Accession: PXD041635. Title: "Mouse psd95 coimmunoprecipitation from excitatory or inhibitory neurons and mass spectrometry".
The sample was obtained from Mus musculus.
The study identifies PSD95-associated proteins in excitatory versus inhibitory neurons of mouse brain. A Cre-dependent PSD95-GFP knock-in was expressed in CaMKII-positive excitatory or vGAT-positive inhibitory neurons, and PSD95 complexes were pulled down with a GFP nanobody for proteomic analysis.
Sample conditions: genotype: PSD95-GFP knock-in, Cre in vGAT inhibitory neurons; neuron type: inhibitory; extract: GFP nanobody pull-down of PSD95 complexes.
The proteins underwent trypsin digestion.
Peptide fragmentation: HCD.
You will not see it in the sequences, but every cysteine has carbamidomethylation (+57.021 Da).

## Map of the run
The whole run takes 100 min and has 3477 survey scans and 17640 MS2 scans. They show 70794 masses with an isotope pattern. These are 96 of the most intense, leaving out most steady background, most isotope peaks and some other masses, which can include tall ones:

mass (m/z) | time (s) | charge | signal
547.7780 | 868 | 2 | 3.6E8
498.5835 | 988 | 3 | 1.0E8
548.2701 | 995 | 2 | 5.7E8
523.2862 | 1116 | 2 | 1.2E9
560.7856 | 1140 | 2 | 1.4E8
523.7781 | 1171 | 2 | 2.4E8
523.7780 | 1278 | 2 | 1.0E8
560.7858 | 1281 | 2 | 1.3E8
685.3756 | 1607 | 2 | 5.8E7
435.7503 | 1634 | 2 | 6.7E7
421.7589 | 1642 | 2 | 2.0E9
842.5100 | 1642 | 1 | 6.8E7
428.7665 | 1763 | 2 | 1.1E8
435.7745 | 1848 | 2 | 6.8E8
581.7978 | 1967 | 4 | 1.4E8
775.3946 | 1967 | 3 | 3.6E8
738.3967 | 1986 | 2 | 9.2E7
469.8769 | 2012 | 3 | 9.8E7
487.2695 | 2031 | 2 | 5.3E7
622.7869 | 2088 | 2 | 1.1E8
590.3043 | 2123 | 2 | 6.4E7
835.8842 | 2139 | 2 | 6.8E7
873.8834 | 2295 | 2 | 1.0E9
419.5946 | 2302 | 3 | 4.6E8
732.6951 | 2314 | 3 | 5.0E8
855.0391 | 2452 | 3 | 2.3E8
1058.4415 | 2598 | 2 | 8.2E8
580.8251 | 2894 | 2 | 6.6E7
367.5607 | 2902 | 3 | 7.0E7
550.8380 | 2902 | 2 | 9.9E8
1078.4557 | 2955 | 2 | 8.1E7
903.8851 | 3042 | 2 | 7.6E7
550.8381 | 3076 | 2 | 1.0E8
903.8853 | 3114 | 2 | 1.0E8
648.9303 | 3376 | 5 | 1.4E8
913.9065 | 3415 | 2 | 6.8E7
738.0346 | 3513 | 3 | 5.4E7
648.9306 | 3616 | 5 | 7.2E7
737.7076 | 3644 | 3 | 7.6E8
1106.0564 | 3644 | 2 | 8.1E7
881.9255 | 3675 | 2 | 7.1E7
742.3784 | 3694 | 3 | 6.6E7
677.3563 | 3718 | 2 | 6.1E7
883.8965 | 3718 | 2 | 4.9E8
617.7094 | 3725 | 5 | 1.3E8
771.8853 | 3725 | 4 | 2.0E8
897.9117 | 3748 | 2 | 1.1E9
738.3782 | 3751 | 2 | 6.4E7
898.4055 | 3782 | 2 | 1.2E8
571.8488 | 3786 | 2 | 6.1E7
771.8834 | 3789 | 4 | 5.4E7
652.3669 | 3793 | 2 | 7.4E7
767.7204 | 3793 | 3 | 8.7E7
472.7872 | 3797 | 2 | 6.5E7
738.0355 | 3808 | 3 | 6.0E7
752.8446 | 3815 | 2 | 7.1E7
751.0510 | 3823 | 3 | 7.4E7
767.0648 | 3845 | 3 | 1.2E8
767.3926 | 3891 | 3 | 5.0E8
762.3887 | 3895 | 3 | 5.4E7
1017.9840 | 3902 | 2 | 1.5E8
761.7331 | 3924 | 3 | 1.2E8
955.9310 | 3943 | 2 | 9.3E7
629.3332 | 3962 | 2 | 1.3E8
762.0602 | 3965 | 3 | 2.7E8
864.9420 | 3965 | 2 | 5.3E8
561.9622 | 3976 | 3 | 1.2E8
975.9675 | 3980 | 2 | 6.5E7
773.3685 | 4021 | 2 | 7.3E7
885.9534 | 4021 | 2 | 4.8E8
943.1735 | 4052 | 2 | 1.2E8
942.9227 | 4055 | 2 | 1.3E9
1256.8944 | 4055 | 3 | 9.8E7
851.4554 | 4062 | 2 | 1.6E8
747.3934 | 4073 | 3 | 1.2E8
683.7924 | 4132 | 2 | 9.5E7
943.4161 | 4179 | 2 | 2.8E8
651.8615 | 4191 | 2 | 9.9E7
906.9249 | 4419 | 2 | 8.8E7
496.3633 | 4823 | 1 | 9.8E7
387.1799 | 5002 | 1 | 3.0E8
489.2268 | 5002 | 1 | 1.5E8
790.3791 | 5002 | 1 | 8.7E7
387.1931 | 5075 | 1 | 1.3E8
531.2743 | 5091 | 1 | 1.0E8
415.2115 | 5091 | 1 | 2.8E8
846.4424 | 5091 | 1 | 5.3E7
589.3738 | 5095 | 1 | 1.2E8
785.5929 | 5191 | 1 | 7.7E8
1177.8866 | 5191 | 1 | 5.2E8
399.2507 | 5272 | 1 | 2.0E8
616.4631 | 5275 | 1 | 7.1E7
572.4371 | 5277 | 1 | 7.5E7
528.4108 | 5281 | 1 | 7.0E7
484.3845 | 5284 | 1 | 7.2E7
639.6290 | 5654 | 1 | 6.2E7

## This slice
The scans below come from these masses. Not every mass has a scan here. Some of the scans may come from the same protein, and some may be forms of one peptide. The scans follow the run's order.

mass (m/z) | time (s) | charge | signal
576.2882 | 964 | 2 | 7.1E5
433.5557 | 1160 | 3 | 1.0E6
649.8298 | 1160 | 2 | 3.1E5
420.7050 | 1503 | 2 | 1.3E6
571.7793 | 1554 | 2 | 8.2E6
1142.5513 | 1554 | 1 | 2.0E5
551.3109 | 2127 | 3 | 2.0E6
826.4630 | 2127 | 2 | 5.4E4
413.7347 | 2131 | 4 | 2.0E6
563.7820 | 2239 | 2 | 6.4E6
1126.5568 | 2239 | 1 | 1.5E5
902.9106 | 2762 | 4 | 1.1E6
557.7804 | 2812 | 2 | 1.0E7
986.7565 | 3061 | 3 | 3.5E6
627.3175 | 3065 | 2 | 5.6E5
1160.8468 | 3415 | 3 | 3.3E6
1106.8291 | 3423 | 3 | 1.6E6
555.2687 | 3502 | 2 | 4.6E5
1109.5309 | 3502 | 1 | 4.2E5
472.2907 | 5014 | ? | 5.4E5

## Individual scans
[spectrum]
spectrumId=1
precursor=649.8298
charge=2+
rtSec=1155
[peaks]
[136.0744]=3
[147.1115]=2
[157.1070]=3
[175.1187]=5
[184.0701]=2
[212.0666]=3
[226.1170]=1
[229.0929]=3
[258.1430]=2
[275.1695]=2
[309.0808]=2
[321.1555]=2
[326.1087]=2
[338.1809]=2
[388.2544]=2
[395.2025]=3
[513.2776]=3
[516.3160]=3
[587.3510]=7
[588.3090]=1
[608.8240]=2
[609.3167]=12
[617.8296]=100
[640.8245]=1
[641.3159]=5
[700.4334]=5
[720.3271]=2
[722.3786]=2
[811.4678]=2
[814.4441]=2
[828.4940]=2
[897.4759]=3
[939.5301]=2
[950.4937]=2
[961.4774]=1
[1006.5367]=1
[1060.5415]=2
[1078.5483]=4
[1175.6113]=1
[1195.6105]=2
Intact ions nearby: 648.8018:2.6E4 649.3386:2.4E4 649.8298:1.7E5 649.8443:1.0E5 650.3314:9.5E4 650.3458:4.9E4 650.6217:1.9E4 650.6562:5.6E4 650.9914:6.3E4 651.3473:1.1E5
Fragment matches: 136.0744 is imm(Y), 157.1070 is y1-H2O, 175.1187 is y1, 321.1555 is y2-NH3, 338.1809 is y2, 513.2776 is b4, 617.8296 is precursor-CH4SO²⁺, 640.8245 is precursor-H2O²⁺, 641.3159 is precursor-NH3²⁺, 722.3786 is y6-CH4SO, 814.4441 is b7, 897.4759 is b8-CH4SO, 950.4937 is y8-CH4SO, 961.4774 is b8, 1060.5415 is b9-CH4SO, 1078.5483 is y9-CH4SO
Proposed sequence: RQVELSTM(ox)YR 0.90

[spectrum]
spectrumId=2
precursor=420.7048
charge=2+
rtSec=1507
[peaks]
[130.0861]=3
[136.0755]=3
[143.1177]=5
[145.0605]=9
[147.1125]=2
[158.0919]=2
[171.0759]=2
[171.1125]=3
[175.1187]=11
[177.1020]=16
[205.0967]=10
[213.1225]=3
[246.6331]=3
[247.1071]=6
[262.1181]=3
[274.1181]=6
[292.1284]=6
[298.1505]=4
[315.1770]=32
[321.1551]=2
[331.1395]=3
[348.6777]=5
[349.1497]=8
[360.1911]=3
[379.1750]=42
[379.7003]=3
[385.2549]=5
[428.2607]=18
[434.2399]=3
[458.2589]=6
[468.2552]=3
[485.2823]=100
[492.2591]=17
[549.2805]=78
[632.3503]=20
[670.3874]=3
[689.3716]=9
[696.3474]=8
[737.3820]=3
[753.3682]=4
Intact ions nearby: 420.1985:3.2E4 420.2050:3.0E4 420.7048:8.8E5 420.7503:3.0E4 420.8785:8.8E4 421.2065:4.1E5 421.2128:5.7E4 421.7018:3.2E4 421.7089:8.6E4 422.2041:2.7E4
Fragment matches: 143.1177 is int(GI-CO), 145.0605 is b2, 158.0919 is y1-NH3, 171.1125 is int(GI), 175.1187 is y1, 177.1020 is int(GF-CO), 205.0967 is int(GF), 246.6331 is y4²⁺, 262.1181 is int(GFG), 274.1181 is b3-H2O, 292.1284 is b3, 315.1770 is y3-CH4SO, 321.1551 is a4, 331.1395 is b4-H2O, 348.6777 is y6²⁺, 349.1497 is b4, 379.1750 is y3, 428.2607 is y4-CH4SO, 485.2823 is y5-CH4SO, 492.2591 is y4, 549.2805 is y5, 632.3503 is y6-CH4SO, 689.3716 is y7-CH4SO, 696.3474 is y6, 753.3682 is y7
Proposed sequence: SGFGIGM(ox)R 0.99

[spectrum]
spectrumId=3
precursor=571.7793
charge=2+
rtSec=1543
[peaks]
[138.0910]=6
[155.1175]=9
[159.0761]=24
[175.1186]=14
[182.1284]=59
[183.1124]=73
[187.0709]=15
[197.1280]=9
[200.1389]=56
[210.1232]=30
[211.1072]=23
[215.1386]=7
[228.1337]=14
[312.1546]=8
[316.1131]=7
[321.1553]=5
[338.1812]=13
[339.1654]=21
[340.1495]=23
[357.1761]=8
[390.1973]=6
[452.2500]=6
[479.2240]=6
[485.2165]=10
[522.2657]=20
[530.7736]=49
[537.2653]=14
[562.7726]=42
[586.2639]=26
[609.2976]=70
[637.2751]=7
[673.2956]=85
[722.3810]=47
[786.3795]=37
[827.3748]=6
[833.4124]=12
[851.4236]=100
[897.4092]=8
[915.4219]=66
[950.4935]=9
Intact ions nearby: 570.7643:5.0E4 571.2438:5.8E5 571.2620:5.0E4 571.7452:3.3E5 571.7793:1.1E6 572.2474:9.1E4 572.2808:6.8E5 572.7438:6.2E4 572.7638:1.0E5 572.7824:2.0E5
Against scan 1, this peptide measures about 156.10 Da lighter. The peaks in common include scan 1's y1 and y2. Moved by the same mass: that scan's b4 to 357.1761 (b3 here).
Fragment matches: 175.1186 is y1, 200.1389 is a2, 210.1232 is b2-H2O, 211.1072 is b2-NH3, 228.1337 is b2, 321.1553 is y2-NH3, 338.1812 is y2, 339.1654 is b3-H2O, 340.1495 is b3-NH3, 357.1761 is b3, 452.2500 is b4-H2O, 485.2165 is y3, 522.2657 is y4-CH4SO, 562.7726 is precursor-H2O²⁺, 586.2639 is y4, 609.2976 is y5-CH4SO, 673.2956 is y5, 722.3810 is y6-CH4SO, 786.3795 is y6, 851.4236 is y7-CH4SO, 897.4092 is y7-H2O, 915.4219 is y7, 950.4935 is y8-CH4SO
Proposed sequence: QVELSTM(ox)YR 0.99

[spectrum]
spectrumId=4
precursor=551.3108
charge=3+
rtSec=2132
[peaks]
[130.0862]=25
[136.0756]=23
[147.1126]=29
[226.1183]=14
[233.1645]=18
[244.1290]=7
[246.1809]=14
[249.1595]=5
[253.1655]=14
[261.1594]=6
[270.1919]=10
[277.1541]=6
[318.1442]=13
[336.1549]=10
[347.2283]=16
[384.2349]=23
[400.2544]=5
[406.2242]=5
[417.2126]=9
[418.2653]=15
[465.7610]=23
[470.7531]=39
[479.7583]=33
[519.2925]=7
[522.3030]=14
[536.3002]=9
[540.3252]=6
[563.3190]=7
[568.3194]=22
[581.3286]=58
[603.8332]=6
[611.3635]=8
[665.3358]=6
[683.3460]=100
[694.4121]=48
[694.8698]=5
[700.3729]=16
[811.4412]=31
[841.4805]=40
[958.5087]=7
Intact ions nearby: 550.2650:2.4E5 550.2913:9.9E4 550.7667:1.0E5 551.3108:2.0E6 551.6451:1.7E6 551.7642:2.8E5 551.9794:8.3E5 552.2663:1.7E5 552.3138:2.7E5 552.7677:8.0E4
Fragment matches: 130.0862 is y1-NH3, 136.0756 is imm(Y), 147.1126 is y1, 233.1645 is int(FI-CO), 244.1290 is int(DK), 246.1809 is y2, 249.1595 is int(IY-CO), 253.1655 is b2-NH3, 261.1594 is int(FI), 270.1919 is b2, 277.1541 is int(IY), 318.1442 is int(YAT-H2O), 336.1549 is int(YAT), 347.2283 is y3, 384.2349 is b3, 400.2544 is y4-H2O, 406.2242 is b7²⁺, 418.2653 is y4, 470.7531 is b8-H2O²⁺, 479.7583 is b8²⁺, 536.3002 is b9²⁺, 540.3252 is a5, 563.3190 is y5-H2O, 568.3194 is b5, 581.3286 is y5, 665.3358 is b6-H2O, 683.3460 is b6, 694.4121 is y6, 694.8698 is b12-H2O²⁺, 811.4412 is b7, 841.4805 is y7, 958.5087 is b8
Proposed sequence: LRNPSDKFIYATVK 0.99

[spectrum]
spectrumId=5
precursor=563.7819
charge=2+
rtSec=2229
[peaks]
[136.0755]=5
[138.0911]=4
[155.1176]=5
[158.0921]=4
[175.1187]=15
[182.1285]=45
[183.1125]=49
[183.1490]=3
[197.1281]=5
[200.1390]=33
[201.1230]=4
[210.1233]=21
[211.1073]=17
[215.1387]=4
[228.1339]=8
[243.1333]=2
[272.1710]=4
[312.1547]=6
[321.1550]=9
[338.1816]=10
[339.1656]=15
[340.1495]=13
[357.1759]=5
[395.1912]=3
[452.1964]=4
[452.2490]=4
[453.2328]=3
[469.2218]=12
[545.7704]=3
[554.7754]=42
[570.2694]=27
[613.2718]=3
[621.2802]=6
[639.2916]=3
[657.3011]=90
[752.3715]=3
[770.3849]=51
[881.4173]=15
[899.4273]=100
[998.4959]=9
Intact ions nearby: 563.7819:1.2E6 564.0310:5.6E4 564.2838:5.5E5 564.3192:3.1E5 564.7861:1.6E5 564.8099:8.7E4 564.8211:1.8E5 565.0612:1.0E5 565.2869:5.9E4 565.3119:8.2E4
Relative to scan 3, the neutral mass is about 15.99 Da lighter. Recurring here: that scan's b2, b3, y1 and y2. Shifted by that mass: scan 3's y3 to 469.2218, y4 to 570.2694, y5 to 657.3011, y6 to 770.3849, y7 to 899.4273.
Fragment matches: 136.0755 is imm(Y), 158.0921 is y1-NH3, 175.1187 is y1, 183.1125 is int(LS-H2O), 200.1390 is a2, 201.1230 is int(LS), 210.1233 is b2-H2O, 211.1073 is b2-NH3, 215.1387 is int(EL-CO), 228.1339 is b2, 243.1333 is int(EL), 321.1550 is y2-NH3, 338.1816 is y2, 339.1656 is b3-H2O, 340.1495 is b3-NH3, 357.1759 is b3, 452.1964 is y3-NH3, 452.2490 is b4-H2O, 453.2328 is b4-NH3, 469.2218 is y3, 554.7754 is precursor-H2O²⁺, 570.2694 is y4, 639.2916 is y5-H2O, 657.3011 is y5, 752.3715 is y6-H2O, 770.3849 is y6, 881.4173 is y7-H2O, 899.4273 is y7, 998.4959 is y8
Proposed sequence: QVELSTMYR 0.99

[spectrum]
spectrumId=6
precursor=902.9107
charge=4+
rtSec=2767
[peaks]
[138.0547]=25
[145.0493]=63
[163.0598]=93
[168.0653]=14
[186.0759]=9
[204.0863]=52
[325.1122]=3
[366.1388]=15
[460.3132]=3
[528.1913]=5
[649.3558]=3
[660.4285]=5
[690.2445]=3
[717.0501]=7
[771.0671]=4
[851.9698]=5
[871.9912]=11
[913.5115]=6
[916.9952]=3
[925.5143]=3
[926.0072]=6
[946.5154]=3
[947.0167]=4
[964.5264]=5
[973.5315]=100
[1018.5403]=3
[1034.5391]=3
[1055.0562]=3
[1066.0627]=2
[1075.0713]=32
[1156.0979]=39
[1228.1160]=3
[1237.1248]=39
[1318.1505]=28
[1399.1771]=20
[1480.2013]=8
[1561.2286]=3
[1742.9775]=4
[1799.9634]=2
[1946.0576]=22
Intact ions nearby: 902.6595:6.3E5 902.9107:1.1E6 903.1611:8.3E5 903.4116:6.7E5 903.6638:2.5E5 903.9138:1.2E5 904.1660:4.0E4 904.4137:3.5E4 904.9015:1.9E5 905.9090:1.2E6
Fragment matches: nothing assigned
Proposed sequence: unassigned

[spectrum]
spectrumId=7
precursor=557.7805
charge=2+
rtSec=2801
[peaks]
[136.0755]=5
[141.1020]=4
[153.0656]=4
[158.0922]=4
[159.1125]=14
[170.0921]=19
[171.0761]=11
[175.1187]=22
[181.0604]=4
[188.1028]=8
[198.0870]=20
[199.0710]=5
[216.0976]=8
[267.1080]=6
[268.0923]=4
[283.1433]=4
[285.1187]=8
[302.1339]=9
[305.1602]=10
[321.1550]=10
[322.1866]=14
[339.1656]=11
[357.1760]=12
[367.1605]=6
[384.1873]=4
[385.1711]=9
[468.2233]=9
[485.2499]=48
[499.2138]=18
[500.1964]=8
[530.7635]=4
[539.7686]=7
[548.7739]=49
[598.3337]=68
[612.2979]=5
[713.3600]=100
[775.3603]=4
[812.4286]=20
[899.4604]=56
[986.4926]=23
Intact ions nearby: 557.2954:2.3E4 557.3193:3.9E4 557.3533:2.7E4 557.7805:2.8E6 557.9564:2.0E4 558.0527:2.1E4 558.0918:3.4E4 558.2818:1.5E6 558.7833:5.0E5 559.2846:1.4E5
Fragment matches: 136.0755 is imm(Y), 158.0922 is y1-NH3, 175.1187 is y1, 188.1028 is a2, 198.0870 is b2-H2O, 199.0710 is b2-NH3, 216.0976 is b2, 285.1187 is b3-H2O, 302.1339 is int(SVD), 305.1602 is y2-NH3, 322.1866 is y2, 384.1873 is b4-H2O, 385.1711 is b4-NH3, 468.2233 is y3-NH3, 485.2499 is y3, 499.2138 is b5-H2O, 500.1964 is b5-NH3, 548.7739 is precursor-H2O²⁺, 598.3337 is y4, 612.2979 is b6-H2O, 713.3600 is y5, 775.3603 is b7-H2O, 812.4286 is y6, 899.4604 is y7, 986.4926 is y8
Proposed sequence: QSSVDIYFR 0.99

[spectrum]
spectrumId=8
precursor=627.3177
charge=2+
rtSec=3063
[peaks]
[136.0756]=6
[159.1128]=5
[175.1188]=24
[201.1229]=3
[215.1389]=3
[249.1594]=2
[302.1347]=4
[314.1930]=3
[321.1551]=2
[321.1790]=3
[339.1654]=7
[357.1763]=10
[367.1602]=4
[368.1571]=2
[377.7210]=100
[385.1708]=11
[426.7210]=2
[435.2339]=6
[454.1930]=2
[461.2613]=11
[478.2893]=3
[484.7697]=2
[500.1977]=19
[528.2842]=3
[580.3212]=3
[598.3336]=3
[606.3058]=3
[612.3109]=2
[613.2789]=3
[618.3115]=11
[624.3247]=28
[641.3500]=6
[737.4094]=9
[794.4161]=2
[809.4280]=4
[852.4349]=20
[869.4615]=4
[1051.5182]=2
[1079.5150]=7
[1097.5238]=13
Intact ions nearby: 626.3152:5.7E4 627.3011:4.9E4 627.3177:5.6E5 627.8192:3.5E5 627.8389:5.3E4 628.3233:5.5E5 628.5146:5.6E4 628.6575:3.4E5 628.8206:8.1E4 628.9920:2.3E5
Fragment matches: 136.0756 is imm(Y), 175.1188 is y1, 302.1347 is int(SVD), 314.1930 is y2-NH3, 357.1763 is a4, 367.1602 is b4-H2O, 377.7210 is y5²⁺, 385.1708 is b4, 426.7210 is y6-NH3²⁺, 435.2339 is y6²⁺, 461.2613 is y3-NH3, 478.2893 is y3, 484.7697 is y7²⁺, 500.1977 is b5, 528.2842 is y8²⁺, 580.3212 is int(IYFR), 613.2789 is b6, 618.3115 is precursor-H2O²⁺, 624.3247 is y4-NH3, 641.3500 is y4, 737.4094 is y5-NH3, 852.4349 is y6-NH3, 869.4615 is y6, 1051.5182 is a9, 1079.5150 is b9
Proposed sequence: (pyro)-QSSVDIYFRR 0.99

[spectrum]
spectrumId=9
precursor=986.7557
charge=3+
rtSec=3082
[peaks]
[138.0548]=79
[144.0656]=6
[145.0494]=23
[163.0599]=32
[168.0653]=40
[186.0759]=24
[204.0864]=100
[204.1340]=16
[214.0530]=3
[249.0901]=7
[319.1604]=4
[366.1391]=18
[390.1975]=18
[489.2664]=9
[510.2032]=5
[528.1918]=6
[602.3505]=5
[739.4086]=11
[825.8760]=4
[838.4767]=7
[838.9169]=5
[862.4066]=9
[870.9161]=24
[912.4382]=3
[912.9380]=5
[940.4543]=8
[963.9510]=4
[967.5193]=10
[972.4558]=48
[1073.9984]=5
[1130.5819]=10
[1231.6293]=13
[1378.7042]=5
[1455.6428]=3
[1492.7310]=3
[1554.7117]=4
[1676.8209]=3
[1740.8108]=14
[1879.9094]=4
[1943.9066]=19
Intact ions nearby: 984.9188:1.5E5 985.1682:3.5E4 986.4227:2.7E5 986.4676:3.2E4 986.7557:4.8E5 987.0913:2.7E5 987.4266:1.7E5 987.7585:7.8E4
Fragment matches: 138.0548 is HexNAc fragment, 144.0656 is HexNAc fragment, 168.0653 is HexNAc-2H2O, 186.0759 is HexNAc-H2O, 204.0864 is HexNAc, 204.1340 is y2, 249.0901 is b2, 319.1604 is y3, 366.1391 is HexHexNAc, 390.1975 is y4, 489.2664 is y5, 510.2032 is b4, 528.1918 is Hex2HexNAc, 602.3505 is y6, 739.4086 is y7, 838.4767 is y8, 870.9161 is Y0²⁺, 967.5193 is y9, 972.4558 is Y1²⁺, 1073.9984 is Y2²⁺, 1130.5819 is y10, 1231.6293 is y11, 1378.7042 is y12, 1492.7310 is y13, 1740.8108 is Y0, 1943.9066 is Y1
Proposed sequence: TM(ox)N(HexNAc2Hex5)FTYEVHLVADGK via the M+1 peak 0.90

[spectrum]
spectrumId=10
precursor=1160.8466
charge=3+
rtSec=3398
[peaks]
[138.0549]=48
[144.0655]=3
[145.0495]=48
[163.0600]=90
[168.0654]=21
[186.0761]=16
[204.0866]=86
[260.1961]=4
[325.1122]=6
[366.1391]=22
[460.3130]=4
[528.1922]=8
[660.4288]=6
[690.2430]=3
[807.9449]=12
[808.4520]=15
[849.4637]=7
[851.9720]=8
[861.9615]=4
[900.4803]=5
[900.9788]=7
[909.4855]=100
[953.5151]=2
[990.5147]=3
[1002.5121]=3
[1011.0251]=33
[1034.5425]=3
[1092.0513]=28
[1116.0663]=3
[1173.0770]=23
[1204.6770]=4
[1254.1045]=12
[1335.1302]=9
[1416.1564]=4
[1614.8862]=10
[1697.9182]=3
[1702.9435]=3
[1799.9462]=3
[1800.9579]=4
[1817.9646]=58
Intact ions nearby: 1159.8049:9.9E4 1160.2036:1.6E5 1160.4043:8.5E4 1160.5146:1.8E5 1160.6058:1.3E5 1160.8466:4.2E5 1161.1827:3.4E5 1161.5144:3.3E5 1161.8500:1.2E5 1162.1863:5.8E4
Fragment matches: 138.0549 is HexNAc fragment, 144.0655 is HexNAc fragment, 168.0654 is HexNAc-2H2O, 186.0761 is HexNAc-H2O, 204.0866 is HexNAc, 260.1961 is y2, 366.1391 is HexHexNAc, 460.3130 is y4, 528.1922 is Hex2HexNAc, 660.4288 is y6, 807.9449 is Y0²⁺, 808.4520 is Y0²⁺ isotope, 909.4855 is Y1²⁺, 1011.0251 is Y2²⁺, 1092.0513 is Y3²⁺, 1173.0770 is Y4²⁺, 1254.1045 is Y5²⁺, 1614.8862 is Y0, 1817.9646 is Y1
Proposed sequence: DSPWKQN(HexNAc2Hex9)VSLSILK via the M+1 peak 0.90

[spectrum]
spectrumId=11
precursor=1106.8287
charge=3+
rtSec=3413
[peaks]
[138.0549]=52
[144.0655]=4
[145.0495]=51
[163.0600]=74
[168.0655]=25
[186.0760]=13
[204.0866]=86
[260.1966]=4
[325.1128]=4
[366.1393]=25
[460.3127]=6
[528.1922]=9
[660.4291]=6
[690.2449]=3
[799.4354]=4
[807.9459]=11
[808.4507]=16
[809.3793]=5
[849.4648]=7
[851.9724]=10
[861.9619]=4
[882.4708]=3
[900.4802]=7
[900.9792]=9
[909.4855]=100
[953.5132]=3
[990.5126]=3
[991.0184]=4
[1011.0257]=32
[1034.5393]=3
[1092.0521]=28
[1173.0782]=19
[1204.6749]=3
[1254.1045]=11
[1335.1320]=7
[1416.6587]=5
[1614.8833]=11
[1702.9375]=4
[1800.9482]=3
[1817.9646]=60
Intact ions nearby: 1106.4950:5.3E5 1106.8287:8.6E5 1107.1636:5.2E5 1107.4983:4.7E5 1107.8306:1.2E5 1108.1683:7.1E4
Fragment matches: 138.0549 is HexNAc fragment, 144.0655 is HexNAc fragment, 168.0655 is HexNAc-2H2O, 186.0760 is HexNAc-H2O, 204.0866 is HexNAc, 260.1966 is y2, 366.1393 is HexHexNAc, 460.3127 is y4, 528.1922 is Hex2HexNAc, 660.4291 is y6, 807.9459 is Y0²⁺, 808.4507 is Y0²⁺ isotope, 909.4855 is Y1²⁺, 1011.0257 is Y2²⁺, 1092.0521 is Y3²⁺, 1173.0782 is Y4²⁺, 1254.1045 is Y5²⁺, 1614.8833 is Y0, 1817.9646 is Y1
Proposed sequence: DSPWKQN(HexNAc2Hex8)VSLSILK via the M+1 peak 0.90

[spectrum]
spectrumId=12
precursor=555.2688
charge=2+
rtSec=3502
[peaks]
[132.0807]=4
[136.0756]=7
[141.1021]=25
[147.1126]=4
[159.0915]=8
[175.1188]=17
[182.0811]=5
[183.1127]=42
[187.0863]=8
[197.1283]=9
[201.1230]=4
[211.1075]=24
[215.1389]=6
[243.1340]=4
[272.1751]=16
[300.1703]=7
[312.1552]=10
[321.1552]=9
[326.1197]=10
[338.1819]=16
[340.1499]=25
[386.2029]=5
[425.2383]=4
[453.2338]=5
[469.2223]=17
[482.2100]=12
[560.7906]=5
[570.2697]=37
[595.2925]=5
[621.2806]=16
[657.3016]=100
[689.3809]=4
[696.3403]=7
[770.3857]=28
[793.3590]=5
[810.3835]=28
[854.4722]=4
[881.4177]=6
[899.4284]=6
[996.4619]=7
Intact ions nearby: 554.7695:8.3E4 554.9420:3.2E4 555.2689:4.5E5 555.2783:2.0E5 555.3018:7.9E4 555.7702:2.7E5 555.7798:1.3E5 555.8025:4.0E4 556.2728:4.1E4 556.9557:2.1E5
Compared with scan 5, the neutral mass is about 17.03 Da lighter. The peaks in common include scan 5's y1, y2, y3, y4, y5, y6 and y7. Shifted by that mass: that scan's b2 to 211.1075, b3 to 340.1499.
Fragment matches: 136.0756 is imm(Y), 175.1188 is y1, 183.1127 is a2, 201.1230 is int(LS), 211.1075 is b2, 215.1389 is int(EL-CO), 243.1340 is int(EL), 312.1552 is a3, 321.1552 is y2-NH3, 338.1819 is y2, 340.1499 is b3, 425.2383 is a4, 453.2338 is b4, 469.2223 is y3, 570.2697 is y4, 657.3016 is y5, 770.3857 is y6, 881.4177 is y7-H2O, 899.4284 is y7
Proposed sequence: (pyro)-QVELSTMYR 0.99

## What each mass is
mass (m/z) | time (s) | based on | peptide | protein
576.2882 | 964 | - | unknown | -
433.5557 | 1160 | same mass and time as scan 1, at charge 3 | RQVELSTM(ox)YR | Grin1
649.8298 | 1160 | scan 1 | RQVELSTM(ox)YR | Grin1
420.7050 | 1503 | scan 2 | SGFGIGM(ox)R | Grin1
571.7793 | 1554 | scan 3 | QVELSTM(ox)YR | Grin1
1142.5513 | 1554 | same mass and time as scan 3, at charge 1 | QVELSTM(ox)YR | Grin1
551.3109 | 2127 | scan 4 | LRNPSDKFIYATVK | Grin1
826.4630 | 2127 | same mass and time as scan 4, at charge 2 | LRNPSDKFIYATVK | Grin1
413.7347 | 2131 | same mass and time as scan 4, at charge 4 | LRNPSDKFIYATVK | Grin1
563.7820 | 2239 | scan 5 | QVELSTMYR | Grin1
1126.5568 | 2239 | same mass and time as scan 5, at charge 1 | QVELSTMYR | Grin1
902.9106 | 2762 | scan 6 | unknown | -
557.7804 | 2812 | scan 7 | QSSVDIYFR | Grin1
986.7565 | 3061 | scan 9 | TM(ox)N(HexNAc2Hex5)FTYEVHLVADGK via the M+1 peak | Grin1
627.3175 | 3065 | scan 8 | (pyro)-QSSVDIYFRR | Grin1
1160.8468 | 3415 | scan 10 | DSPWKQN(HexNAc2Hex9)VSLSILK via the M+1 peak | Grin1
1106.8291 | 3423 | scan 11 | DSPWKQN(HexNAc2Hex8)VSLSILK via the M+1 peak | Grin1
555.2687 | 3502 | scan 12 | (pyro)-QVELSTMYR | Grin1
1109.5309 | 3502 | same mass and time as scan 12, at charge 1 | (pyro)-QVELSTMYR | Grin1
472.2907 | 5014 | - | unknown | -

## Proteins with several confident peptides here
- Scans 1, 2, 3, 4, 5, 7, 8, 9, 10, 11 and 12: 8 peptides of Glutamate receptor ionotropic, NMDA 1 (Grin1, P35438). These scans cover residues 469-483, 672-704, 756-763 and 765-778 of its 938 residues.